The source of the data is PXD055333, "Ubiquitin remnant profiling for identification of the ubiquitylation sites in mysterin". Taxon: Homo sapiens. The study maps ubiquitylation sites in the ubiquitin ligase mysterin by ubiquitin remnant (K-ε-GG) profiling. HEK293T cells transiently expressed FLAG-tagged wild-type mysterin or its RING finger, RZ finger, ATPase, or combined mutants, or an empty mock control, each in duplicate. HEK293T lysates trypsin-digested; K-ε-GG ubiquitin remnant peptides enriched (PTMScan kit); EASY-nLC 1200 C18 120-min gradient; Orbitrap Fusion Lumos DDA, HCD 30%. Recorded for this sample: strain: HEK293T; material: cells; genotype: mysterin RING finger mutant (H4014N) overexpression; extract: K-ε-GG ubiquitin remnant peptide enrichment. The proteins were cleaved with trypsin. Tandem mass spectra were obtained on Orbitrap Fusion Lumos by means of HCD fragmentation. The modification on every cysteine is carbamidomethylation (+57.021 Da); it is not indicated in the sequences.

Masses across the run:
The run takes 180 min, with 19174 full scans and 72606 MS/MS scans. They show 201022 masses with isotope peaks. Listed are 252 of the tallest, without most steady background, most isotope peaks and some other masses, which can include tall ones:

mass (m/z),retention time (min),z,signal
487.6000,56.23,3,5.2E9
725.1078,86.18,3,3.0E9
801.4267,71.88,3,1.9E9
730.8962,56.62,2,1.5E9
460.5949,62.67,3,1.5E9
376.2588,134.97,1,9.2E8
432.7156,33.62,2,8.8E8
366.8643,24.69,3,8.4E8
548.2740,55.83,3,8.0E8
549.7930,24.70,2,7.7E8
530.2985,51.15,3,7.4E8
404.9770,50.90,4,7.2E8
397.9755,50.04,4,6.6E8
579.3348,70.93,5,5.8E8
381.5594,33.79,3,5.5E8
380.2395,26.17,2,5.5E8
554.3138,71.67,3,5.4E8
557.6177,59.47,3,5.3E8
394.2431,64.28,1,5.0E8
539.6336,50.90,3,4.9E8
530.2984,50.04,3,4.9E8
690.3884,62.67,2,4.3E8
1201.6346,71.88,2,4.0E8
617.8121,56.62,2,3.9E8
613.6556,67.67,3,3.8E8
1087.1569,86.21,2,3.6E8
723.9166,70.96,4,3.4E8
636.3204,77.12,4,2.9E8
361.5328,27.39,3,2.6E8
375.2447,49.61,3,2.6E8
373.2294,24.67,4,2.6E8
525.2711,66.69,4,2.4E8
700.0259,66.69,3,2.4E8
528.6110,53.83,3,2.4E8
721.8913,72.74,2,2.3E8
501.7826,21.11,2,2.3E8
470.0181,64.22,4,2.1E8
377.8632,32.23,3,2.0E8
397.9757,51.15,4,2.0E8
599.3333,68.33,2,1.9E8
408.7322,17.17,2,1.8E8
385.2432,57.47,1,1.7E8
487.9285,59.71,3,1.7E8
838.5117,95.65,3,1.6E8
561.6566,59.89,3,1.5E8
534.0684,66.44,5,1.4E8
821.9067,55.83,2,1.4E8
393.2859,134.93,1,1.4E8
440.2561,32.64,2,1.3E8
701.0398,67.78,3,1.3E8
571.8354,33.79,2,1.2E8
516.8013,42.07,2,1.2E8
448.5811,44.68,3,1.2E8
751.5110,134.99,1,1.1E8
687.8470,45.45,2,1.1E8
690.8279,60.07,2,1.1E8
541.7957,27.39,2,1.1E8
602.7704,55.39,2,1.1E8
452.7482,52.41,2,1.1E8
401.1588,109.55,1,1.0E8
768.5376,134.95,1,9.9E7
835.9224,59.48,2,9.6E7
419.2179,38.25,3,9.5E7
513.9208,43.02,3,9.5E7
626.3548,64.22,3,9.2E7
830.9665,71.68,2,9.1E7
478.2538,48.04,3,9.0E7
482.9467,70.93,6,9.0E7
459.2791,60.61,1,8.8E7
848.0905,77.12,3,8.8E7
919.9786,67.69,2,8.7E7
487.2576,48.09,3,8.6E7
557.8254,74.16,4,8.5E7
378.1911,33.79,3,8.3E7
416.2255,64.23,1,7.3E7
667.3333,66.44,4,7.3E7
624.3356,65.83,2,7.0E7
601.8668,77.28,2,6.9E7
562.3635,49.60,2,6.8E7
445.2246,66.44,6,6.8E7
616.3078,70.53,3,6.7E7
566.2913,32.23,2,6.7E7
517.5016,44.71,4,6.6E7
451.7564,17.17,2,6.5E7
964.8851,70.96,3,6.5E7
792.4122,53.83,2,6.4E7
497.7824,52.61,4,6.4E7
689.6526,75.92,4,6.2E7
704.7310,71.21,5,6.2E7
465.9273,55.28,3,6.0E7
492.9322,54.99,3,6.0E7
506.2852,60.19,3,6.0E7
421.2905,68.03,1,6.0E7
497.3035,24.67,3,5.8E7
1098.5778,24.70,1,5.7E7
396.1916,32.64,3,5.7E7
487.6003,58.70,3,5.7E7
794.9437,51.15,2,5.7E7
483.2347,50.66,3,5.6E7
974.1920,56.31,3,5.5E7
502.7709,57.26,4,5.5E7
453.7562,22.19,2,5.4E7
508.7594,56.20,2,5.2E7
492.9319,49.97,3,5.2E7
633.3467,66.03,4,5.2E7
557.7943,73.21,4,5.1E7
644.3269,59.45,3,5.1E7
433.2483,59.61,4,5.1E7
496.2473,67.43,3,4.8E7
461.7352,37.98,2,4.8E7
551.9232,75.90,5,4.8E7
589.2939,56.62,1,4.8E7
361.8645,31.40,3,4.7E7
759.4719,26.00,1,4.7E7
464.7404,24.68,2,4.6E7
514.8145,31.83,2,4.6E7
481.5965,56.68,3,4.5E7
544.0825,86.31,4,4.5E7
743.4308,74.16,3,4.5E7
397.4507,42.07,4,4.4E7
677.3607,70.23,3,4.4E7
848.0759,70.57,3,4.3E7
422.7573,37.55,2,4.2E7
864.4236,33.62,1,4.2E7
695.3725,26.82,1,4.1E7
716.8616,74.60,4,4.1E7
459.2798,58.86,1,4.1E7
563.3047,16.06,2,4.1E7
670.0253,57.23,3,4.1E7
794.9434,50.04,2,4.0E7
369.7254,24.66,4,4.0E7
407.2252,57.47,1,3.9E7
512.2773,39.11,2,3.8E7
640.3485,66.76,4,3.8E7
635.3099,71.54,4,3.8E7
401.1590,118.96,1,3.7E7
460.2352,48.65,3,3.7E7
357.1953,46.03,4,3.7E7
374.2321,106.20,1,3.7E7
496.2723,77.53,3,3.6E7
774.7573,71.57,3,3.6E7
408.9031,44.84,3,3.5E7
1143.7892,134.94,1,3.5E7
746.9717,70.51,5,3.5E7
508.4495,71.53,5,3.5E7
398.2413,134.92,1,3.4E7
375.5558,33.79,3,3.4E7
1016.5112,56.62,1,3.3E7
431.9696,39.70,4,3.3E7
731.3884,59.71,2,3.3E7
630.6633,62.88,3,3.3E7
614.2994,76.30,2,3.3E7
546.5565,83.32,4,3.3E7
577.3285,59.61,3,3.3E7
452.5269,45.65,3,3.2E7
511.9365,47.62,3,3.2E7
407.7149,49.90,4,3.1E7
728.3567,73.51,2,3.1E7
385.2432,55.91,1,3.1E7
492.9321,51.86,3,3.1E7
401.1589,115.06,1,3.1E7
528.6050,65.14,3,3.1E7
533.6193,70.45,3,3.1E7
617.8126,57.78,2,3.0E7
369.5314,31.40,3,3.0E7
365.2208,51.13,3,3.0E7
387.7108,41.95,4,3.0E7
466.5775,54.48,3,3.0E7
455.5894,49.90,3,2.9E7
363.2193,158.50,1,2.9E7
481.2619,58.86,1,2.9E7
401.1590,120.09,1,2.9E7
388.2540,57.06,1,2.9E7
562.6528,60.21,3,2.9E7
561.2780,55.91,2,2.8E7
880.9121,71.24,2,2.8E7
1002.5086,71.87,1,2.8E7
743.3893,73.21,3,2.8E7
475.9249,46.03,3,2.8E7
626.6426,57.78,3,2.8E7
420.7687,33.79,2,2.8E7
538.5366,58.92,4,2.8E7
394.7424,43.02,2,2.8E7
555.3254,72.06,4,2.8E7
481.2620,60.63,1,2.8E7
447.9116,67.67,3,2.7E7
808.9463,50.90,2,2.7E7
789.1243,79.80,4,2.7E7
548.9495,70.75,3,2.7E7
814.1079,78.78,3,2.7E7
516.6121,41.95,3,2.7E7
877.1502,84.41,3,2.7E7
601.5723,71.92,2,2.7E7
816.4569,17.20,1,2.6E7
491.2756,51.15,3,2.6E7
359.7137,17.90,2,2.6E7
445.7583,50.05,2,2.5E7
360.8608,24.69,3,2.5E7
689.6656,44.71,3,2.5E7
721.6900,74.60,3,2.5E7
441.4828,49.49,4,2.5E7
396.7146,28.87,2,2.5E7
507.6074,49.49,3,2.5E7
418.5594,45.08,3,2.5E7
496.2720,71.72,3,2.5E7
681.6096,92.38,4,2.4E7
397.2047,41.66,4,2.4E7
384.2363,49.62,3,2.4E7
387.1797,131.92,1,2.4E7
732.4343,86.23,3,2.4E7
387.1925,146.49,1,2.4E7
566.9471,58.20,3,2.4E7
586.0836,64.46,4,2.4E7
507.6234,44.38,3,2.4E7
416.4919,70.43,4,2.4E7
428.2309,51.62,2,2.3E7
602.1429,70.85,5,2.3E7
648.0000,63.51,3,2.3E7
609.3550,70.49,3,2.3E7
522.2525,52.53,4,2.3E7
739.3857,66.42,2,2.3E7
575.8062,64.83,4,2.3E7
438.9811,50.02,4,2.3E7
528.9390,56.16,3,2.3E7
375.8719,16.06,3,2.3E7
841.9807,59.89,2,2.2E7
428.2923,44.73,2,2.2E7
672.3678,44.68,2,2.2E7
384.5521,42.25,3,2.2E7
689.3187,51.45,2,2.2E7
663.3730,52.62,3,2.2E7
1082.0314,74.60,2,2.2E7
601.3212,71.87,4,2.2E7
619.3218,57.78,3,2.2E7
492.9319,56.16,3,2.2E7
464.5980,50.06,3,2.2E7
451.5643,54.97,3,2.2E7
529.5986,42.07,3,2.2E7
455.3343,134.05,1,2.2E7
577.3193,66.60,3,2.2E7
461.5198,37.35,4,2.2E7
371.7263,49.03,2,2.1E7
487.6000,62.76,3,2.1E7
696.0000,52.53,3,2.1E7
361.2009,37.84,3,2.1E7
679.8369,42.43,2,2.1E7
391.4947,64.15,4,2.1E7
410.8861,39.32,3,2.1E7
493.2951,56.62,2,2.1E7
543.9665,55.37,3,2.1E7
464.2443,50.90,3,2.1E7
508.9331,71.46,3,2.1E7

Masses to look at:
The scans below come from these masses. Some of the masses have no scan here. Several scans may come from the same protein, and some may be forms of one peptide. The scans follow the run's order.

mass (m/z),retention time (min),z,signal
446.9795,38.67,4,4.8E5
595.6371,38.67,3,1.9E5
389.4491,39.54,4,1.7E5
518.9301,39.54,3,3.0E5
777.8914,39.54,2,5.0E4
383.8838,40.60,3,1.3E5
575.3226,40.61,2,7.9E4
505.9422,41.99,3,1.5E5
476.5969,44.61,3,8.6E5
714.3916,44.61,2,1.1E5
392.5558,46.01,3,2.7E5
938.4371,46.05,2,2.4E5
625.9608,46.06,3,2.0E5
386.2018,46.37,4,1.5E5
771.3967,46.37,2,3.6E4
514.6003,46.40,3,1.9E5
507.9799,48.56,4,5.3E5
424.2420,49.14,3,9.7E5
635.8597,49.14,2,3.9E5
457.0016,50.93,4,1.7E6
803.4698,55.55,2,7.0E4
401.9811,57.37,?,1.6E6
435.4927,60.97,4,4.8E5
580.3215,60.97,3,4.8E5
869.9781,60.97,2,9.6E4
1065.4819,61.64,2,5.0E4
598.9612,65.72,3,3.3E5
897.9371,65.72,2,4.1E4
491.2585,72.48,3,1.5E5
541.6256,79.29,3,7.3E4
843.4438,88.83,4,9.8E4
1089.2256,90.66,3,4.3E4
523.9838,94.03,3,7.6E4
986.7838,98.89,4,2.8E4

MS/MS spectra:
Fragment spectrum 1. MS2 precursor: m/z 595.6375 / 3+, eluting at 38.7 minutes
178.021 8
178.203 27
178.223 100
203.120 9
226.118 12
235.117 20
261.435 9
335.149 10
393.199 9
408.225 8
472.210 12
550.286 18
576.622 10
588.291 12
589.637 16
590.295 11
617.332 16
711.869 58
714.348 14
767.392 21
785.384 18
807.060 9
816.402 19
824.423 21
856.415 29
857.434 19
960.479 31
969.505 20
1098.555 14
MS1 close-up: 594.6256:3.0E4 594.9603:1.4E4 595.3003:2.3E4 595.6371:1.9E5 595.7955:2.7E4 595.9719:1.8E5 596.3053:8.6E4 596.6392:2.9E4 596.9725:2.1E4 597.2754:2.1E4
Peptide: HPQPGAVELAAK[+114.0429]HCR (prob. 0.99)
Fragment ions: internal-PQ 226.118; b2 235.117; y2 335.149; y5++ 393.199; y3 472.210; b6 588.291; precursor-H2O+++ 589.637; y12++ 711.869; y4 714.348; y13-NH3++ 767.392; y5 785.384; b8 816.402; y14++ 824.423; y6 856.415; y7 969.505; y8 1098.555

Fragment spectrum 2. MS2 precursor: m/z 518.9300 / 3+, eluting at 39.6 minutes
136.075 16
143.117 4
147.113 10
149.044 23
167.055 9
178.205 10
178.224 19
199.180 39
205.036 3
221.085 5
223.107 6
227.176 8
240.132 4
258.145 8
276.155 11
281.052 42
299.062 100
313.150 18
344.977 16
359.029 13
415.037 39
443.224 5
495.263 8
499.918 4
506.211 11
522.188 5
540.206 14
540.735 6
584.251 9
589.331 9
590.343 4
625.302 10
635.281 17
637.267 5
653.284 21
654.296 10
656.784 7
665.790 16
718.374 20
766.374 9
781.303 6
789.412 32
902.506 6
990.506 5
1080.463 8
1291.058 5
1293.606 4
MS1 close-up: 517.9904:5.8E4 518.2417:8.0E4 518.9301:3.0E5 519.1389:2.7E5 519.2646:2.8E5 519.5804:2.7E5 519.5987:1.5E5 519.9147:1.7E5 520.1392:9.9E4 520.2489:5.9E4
Peptide: AEHDSILAEK[+114.0429]AEK (prob. 0.99)
Fragment ions: y1 147.113; y2-H2O 258.145; y2 276.155; internal-AEK[+114.0429] 443.224; b5 540.206; y4 589.331; b6-H2O 635.281; b6 653.284; y5 718.374; b7 766.374; y6 789.412

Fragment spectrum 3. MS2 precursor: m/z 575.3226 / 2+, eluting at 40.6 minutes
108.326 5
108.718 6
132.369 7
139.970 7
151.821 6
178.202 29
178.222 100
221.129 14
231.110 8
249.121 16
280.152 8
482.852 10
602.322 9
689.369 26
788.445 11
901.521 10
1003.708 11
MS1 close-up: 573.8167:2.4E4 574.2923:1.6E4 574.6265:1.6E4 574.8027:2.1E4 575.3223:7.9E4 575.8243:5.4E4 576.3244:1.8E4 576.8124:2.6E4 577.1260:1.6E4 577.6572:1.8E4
Peptide: TFLVSGK[+114.0429]QR (prob. 0.90)
Fragment ions: a2 221.129; b2-H2O 231.110; b2 249.121; y5 689.369; y6 788.445; y7 901.521

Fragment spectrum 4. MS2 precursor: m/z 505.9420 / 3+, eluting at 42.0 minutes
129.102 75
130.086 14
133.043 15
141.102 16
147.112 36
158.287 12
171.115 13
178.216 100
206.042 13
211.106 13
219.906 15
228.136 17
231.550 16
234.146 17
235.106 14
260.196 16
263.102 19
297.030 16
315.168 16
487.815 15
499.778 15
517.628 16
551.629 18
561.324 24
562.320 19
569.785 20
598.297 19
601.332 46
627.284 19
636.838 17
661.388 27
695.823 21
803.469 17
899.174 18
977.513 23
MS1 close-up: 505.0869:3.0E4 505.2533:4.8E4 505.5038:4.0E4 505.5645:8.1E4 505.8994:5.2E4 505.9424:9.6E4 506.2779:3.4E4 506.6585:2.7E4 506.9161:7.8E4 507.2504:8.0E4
Peptide: INSPNSK[+114.0429]VNTLSK (prob. 0.99)
Fragment ions: y1-H2O 129.102; y1-NH3 130.086; y1 147.112; b2-NH3 211.106; b2 228.136; y2 234.146; b3 315.168; y5 562.320; y10++ 601.332; y6 661.388

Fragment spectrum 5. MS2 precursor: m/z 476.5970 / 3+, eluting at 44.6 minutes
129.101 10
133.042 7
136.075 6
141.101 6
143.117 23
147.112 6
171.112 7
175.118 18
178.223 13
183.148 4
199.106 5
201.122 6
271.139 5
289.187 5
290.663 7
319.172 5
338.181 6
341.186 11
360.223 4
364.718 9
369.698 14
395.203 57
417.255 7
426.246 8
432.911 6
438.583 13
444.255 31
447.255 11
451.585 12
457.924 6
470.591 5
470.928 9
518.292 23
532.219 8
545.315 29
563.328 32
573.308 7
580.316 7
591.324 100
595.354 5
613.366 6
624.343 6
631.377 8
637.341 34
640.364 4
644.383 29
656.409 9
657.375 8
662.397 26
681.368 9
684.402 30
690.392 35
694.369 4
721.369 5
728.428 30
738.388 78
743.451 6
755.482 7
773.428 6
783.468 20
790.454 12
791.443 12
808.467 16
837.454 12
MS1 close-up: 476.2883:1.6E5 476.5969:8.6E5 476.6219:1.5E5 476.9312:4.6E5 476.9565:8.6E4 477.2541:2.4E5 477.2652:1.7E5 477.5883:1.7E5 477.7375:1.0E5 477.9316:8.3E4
Peptide: RLSSFVTK[+114.0429]GYR (prob. 0.99)
Fragment ions: Y immonium 136.075; y1 175.118; internal-LS 201.122; y4++ 319.172; y2 338.181; y5++ 369.698; y3 395.203; b4-H2O 426.246; b4 444.255; precursor-H2O+++ 470.591; a5 563.328; b5-H2O 573.308; b5 591.324; y4 637.341; a6 662.397; b6 690.392; y5 738.388; b7-H2O 773.428; b7 791.443; y6 837.454

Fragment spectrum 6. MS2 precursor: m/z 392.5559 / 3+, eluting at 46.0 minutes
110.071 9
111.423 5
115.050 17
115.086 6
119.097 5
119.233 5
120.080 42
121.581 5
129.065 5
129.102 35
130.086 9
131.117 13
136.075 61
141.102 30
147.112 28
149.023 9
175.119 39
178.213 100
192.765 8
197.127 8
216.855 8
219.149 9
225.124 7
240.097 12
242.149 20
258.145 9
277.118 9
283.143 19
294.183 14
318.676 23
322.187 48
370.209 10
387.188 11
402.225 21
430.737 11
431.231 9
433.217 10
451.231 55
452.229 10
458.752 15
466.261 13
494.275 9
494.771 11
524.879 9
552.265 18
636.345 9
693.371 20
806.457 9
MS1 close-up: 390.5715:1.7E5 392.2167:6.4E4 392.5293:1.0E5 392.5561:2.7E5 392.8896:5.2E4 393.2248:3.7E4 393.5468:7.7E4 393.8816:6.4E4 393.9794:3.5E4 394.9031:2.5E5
Peptide: LQQLK[+114.0429]EFR (prob. 0.99)
Fragment ions: F immonium 120.080; y1 175.119; b2-NH3 225.124; b2 242.149; y2 322.187; b3 370.209; y3-H2O 433.217; y3 451.231; y6-H2O++ 458.752; b4-NH3 466.261; y4 693.371; y5 806.457

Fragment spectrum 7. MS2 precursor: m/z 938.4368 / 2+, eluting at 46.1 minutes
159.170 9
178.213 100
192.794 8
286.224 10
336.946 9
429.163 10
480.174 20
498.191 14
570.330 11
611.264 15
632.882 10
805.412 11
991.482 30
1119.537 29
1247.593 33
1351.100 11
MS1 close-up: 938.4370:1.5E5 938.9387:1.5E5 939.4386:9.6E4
Peptide: [-17.0265]-QDTTSIQQGETASK[+114.0429]ER (prob. 0.90)
Fragment ions: b4 429.163; b5-H2O 498.191; b6-H2O 611.264; y6 805.412; y8 991.482; y9 1119.537; y10 1247.593

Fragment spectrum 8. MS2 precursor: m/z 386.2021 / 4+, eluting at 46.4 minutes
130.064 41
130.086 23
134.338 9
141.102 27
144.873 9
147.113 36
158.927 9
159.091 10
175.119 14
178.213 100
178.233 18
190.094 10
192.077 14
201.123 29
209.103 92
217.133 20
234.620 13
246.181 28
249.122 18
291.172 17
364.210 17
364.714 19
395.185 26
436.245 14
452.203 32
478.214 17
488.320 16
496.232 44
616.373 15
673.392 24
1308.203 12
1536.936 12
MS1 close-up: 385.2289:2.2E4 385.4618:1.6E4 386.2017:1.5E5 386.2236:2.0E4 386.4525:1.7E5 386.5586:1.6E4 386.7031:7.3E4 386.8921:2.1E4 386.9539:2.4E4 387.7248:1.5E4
Peptide: AHWTPFEGQK[+114.0429]VK (prob. 0.99)
Fragment ions: y1-NH3 130.086; y1 147.113; W immonium 159.091; b2 209.103; y2 246.181; b3 395.185; b4-H2O 478.214; y3 488.320; b4 496.232; y4 616.373; y5 673.392

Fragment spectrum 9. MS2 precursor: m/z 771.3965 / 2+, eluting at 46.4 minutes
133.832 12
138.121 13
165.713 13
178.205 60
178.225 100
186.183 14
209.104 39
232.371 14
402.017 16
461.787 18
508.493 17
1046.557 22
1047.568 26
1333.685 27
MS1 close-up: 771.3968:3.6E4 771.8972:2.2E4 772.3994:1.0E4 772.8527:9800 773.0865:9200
Peptide: AHWTPFEGQK[+114.0429]VK (prob. 0.55)
Fragment ions: b2 209.104; y8 1046.557; y8 M+1 1047.568; y10 1333.685

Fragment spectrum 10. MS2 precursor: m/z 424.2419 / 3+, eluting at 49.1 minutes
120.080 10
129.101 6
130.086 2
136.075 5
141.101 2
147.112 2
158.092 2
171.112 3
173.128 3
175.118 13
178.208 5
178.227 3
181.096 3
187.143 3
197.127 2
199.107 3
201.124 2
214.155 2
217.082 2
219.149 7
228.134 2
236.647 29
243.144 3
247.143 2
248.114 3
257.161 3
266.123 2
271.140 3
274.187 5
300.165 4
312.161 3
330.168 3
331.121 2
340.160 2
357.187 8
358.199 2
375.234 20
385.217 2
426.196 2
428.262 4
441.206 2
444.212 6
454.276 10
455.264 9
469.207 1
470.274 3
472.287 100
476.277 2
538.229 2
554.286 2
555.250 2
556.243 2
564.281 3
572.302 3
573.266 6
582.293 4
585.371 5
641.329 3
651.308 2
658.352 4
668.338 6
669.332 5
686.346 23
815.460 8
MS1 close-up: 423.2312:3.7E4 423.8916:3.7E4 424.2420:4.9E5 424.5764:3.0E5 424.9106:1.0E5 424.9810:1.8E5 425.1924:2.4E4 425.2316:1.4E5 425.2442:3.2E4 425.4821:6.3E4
Peptide: NK[+114.0429]SELLPTVR (prob. 0.99)
Fragment ions: y1-NH3 158.092; internal-PT-CO 171.112; internal-TV-CO 173.128; y1 175.118; internal-PT-H2O 181.096; internal-PT 199.107; internal-TV 201.124; internal-SE 217.082; y4-NH3++ 228.134; y4++ 236.647; y2-NH3 257.161; y2 274.187; internal-SEL 330.168; b2-NH3 340.160; b2 357.187; y3 375.234; y4-H2O 454.276; y4-NH3 455.264; y4 472.287; b4-H2O 555.250; internal-K[+114.0429]SEL 572.302; b4 573.266; y5 585.371; a5 658.352; b5-H2O 668.338; b5 686.346

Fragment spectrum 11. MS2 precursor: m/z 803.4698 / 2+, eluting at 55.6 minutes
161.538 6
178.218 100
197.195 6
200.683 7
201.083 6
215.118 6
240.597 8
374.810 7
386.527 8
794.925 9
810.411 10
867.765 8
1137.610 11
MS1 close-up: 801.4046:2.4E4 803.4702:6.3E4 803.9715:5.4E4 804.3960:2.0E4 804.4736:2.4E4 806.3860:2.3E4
Peptide: KNILLTIGSYK[+114.0429]NK (prob. 0.50) or KNILLTIGSYKNK[+114.0429] (prob. 0.05)
Fragment ions for the first candidate: y6 810.411; y9 1137.610

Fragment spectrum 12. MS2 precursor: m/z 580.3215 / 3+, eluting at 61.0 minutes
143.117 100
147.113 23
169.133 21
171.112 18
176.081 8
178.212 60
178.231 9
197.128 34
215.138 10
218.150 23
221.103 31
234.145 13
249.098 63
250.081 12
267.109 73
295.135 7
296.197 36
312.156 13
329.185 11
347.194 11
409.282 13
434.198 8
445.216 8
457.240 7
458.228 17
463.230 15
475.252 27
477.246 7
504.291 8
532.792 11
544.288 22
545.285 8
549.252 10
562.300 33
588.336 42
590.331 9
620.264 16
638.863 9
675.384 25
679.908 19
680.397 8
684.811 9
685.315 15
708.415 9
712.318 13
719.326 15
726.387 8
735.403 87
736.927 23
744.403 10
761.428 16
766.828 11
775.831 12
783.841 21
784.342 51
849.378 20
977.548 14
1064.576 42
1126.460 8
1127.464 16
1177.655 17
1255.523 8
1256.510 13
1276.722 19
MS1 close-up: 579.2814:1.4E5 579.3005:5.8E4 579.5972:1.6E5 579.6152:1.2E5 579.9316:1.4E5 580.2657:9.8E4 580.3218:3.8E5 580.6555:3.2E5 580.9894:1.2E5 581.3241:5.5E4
Peptide: EHPVVISK[+114.0429]FIQEAK (prob. 0.99)
Fragment ions: y1 147.113; internal-PV-CO 169.133; internal-PV 197.128; y2 218.150; b2-H2O 249.098; b2 267.109; internal-PVV 296.197; y3-H2O 329.185; y3 347.194; internal-PVVI 409.282; b4-H2O 445.216; y4-H2O 457.240; y4-NH3 458.228; b4 463.230; y4 475.252; internal-SK[+114.0429]F 477.246; y8++ 532.792; b5-H2O 544.288; b5 562.300; y5 588.336; internal-ISK[+114.0429]F 590.331; y10++ 638.863; b6 675.384; y6 735.403; y12++ 736.927; b7-H2O 744.403; y7 977.548; y8 1064.576; y9 1177.655; y10 1276.722

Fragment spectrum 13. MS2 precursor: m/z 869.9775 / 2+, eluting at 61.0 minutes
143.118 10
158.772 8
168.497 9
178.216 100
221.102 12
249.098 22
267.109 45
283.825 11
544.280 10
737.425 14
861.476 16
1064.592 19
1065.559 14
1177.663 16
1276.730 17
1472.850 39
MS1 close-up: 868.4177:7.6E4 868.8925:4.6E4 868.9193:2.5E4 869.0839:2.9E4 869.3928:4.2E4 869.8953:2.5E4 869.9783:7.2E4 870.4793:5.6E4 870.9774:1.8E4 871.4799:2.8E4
The same neutral mass as scan 12, in a different charge state and at about the same time. Shared peaks include scan 12's b2, y9 and y10.
Peptide: EHPVVISK[+114.0429]FIQEAK (prob. 0.75) or EHPVVISKFIQEAK[+114.0429] (prob. 0.15)
Fragment ions for the first candidate: b2-H2O 249.098; b2 267.109; precursor-NH3++ 861.476; y9 1177.663; y10 1276.730; y12 1472.850

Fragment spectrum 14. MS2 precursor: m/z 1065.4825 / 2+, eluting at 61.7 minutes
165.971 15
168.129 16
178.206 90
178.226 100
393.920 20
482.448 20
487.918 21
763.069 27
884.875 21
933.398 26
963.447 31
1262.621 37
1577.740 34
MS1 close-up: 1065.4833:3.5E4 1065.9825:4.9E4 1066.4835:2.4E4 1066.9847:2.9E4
Peptide: NSSTYWEGK[+114.0429]ADMETLQR (prob. 0.60)
Fragment ions: y8 963.447; y10 1262.621; y12 1577.740

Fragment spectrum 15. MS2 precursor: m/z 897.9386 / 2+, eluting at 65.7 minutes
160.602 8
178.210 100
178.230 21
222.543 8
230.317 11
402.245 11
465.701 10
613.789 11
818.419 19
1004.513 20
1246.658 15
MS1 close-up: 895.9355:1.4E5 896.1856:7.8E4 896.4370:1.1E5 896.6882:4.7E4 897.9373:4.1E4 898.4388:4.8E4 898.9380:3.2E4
Peptide: IGSCMK[+114.0429]SVGEVMGIGR (prob. 0.90)
Fragment ions: y4 402.245; y8 818.419; y10 1004.513; y11 1246.658

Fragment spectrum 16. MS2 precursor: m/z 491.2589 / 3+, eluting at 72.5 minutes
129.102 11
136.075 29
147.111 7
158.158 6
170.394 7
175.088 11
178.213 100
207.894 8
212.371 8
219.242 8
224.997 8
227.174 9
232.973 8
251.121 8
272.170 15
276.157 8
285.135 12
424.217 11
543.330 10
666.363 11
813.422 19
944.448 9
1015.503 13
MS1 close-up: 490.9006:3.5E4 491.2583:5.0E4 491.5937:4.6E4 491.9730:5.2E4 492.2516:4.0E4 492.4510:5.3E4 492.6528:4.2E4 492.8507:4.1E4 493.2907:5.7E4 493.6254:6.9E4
Peptide: ETLLAMFK[+114.0429]YNK (prob. 0.99)
Fragment ions: y1-H2O 129.102; Y immonium 136.075; y1 147.111; y3 424.217; y4 666.363; y5 813.422; y6 944.448; y7 1015.503

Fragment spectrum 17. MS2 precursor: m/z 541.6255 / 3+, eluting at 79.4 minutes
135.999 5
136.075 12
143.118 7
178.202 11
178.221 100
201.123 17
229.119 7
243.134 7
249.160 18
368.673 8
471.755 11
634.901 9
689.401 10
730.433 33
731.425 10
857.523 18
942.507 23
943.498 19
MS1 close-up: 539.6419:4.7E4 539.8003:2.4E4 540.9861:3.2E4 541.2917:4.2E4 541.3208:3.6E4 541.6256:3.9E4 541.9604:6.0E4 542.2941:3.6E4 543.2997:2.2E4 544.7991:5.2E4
Peptide: IYGISFPDPK[+114.0429]MLK (prob. 0.45) or IYGISFPDPKMLK[+114.0429] (prob. 0.15)
Fragment ions for the first candidate: Y immonium 136.075; a2 249.160; y7++ 471.755; y5 730.433; y7 942.507

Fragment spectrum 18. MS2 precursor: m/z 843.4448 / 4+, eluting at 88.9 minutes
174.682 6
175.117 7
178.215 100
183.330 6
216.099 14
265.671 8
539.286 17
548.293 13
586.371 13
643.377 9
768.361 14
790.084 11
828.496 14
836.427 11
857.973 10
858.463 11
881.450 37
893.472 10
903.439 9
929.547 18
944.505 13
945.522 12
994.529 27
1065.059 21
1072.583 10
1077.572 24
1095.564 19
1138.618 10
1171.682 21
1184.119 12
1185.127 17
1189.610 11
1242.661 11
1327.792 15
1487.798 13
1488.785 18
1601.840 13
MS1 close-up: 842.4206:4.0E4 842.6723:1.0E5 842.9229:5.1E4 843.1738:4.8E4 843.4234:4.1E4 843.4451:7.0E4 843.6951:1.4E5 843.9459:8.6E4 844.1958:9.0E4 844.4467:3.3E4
Peptide: NERPDGVLLTFGGQTALNCGVELTK[+114.0429]AGVLAR (prob. 0.99)
Fragment ions: y1 175.117; a2 216.099; b10-H2O++ 539.286; b10++ 548.293; y6 586.371; b7 768.361; y7 828.496; y15++ 857.973; b8 881.450; y16++ 893.472; y8 929.547; b9 994.529; y20++ 1065.059; b10-H2O 1077.572; b10 1095.564; y10 1171.682; b11 1242.661; y12 1327.792; y13 1487.798; y14 1601.840

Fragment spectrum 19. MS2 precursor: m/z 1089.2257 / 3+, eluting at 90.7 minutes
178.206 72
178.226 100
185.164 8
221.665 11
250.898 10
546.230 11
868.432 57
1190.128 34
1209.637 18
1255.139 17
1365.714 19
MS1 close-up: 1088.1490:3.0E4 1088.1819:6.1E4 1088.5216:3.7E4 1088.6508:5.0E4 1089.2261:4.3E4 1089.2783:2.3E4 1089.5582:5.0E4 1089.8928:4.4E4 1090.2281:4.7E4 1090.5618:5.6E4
Peptide: VIMGEEVEPVGLM[+15.9949]TGSGVVGVK[+114.0429]VPQFSFSR (prob. 0.55)
Fragment ions: a2 185.164; y7 868.432; y22++ 1190.128; y9 1209.637; y11 1365.714

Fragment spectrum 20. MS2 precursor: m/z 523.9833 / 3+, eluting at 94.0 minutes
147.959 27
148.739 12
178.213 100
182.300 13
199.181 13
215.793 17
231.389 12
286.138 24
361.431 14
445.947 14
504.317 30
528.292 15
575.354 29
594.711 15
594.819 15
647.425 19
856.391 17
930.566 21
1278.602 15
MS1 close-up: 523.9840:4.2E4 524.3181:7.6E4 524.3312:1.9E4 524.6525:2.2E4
Peptide: IGDILQK[+114.0429]LAPFLK (prob. 0.85) or LGDILQK[+114.0429]LAPFLK (prob. 0.05)
Fragment ions for the first candidate: b3 286.138; y4 504.317; y5 575.354; y7 930.566

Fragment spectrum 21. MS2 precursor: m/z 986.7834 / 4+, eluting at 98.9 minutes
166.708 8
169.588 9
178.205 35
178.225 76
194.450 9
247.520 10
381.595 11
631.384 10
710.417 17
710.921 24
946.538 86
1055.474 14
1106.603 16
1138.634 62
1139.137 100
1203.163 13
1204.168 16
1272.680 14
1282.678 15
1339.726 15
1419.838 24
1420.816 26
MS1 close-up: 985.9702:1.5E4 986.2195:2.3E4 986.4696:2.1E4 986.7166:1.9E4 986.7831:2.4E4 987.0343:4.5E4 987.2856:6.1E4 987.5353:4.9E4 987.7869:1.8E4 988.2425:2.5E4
Peptide: EQGSLLGK[+114.0429]LVQNGTEPSSLPFLDPNARPLVPEVSIK (prob. 0.60)
Fragment ions: y13++ 710.417; y13++ M+1 710.921; y17++ 946.538; y21++ 1138.634; y21++ M+1 1139.137; y22++ 1203.163; y13 1419.838

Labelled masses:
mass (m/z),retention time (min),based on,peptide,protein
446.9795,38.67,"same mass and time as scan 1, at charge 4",HPQPGAVELAAK[+114.0429]HCR,CAD
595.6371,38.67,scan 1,HPQPGAVELAAK[+114.0429]HCR,CAD
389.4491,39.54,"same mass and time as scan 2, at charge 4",AEHDSILAEK[+114.0429]AEK,TARS1
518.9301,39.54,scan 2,AEHDSILAEK[+114.0429]AEK,TARS1
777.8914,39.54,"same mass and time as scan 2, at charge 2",AEHDSILAEK[+114.0429]AEK,TARS1
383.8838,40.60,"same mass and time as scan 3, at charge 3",TFLVSGK[+114.0429]QR,FGD1
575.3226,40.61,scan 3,TFLVSGK[+114.0429]QR,FGD1
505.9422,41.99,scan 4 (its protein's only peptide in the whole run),INSPNSK[+114.0429]VNTLSK,HADHA (rests on one peptide)
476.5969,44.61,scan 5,RLSSFVTK[+114.0429]GYR,CAD
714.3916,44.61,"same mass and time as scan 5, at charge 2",RLSSFVTK[+114.0429]GYR,CAD
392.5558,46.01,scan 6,LQQLK[+114.0429]EFR,TARS1
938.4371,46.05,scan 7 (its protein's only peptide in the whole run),[-17.0265]-QDTTSIQQGETASK[+114.0429]ER,SLC35A1 (rests on one peptide)
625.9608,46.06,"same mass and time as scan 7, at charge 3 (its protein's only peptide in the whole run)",[-17.0265]-QDTTSIQQGETASK[+114.0429]ER,SLC35A1 (rests on one peptide)
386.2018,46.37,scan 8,AHWTPFEGQK[+114.0429]VK,CAD
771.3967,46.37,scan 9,AHWTPFEGQK[+114.0429]VK (uncertain),"CAD, if the peptide is right"
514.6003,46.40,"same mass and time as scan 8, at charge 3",AHWTPFEGQK[+114.0429]VK,CAD
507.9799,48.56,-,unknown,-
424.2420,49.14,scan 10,NK[+114.0429]SELLPTVR,CAD
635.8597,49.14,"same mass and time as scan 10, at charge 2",NK[+114.0429]SELLPTVR,CAD
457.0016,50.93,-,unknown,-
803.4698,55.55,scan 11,KNILLTIGSYK[+114.0429]NK (uncertain),"CAD, if the peptide is right"
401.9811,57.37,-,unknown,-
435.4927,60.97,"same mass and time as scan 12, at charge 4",EHPVVISK[+114.0429]FIQEAK,CAD
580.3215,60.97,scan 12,EHPVVISK[+114.0429]FIQEAK,CAD
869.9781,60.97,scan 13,EHPVVISK[+114.0429]FIQEAK (site uncertain),CAD
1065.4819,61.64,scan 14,NSSTYWEGK[+114.0429]ADMETLQR (uncertain),"TARS1, if the peptide is right"
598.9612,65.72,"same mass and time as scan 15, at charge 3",IGSCMK[+114.0429]SVGEVMGIGR,CAD
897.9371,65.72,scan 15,IGSCMK[+114.0429]SVGEVMGIGR,CAD
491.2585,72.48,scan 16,ETLLAMFK[+114.0429]YNK,TARS1
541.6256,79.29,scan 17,IYGISFPDPK[+114.0429]MLK (only a guess),"TARS1, if the peptide is right"
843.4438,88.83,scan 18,NERPDGVLLTFGGQTALNCGVELTK[+114.0429]AGVLAR,CAD
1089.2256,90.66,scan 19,VIMGEEVEPVGLM[+15.9949]TGSGVVGVK[+114.0429]VPQFSFSR (uncertain),"CAD, if the peptide is right"
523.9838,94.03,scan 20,IGDILQK[+114.0429]LAPFLK,FGD1 (or a close relative)
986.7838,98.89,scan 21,EQGSLLGK[+114.0429]LVQNGTEPSSLPFLDPNARPLVPEVSIK (uncertain),"CAD, if the peptide is right"

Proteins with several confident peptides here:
- Scans 1, 5, 8, 10, 12, 13, 15 and 18: 7 peptides of Multifunctional protein CAD (CAD, P27708). These scans cover residues 466-496, 755-770, 1120-1133, 1324-1333, 1404-1414, 1769-1780 and 2025-2039 of its 2225 residues. Scans 9, 11, 19 and 21 may belong here too.
- Scans 2, 6 and 16: 3 peptides of Threonine--tRNA ligase 1, cytoplasmic (TARS1, P26639). These scans cover residues 66-78, 224-234 and 708-715 of its 723 residues. Scans 14 and 17 may belong here too.
- Scans 3 and 20: 2 peptides of FYVE, RhoGEF and PH domain-containing protein 1 (FGD1, P98174). These scans cover residues 453-465 and 657-665 of its 961 residues. 1 of the peptides could also come from a close relative.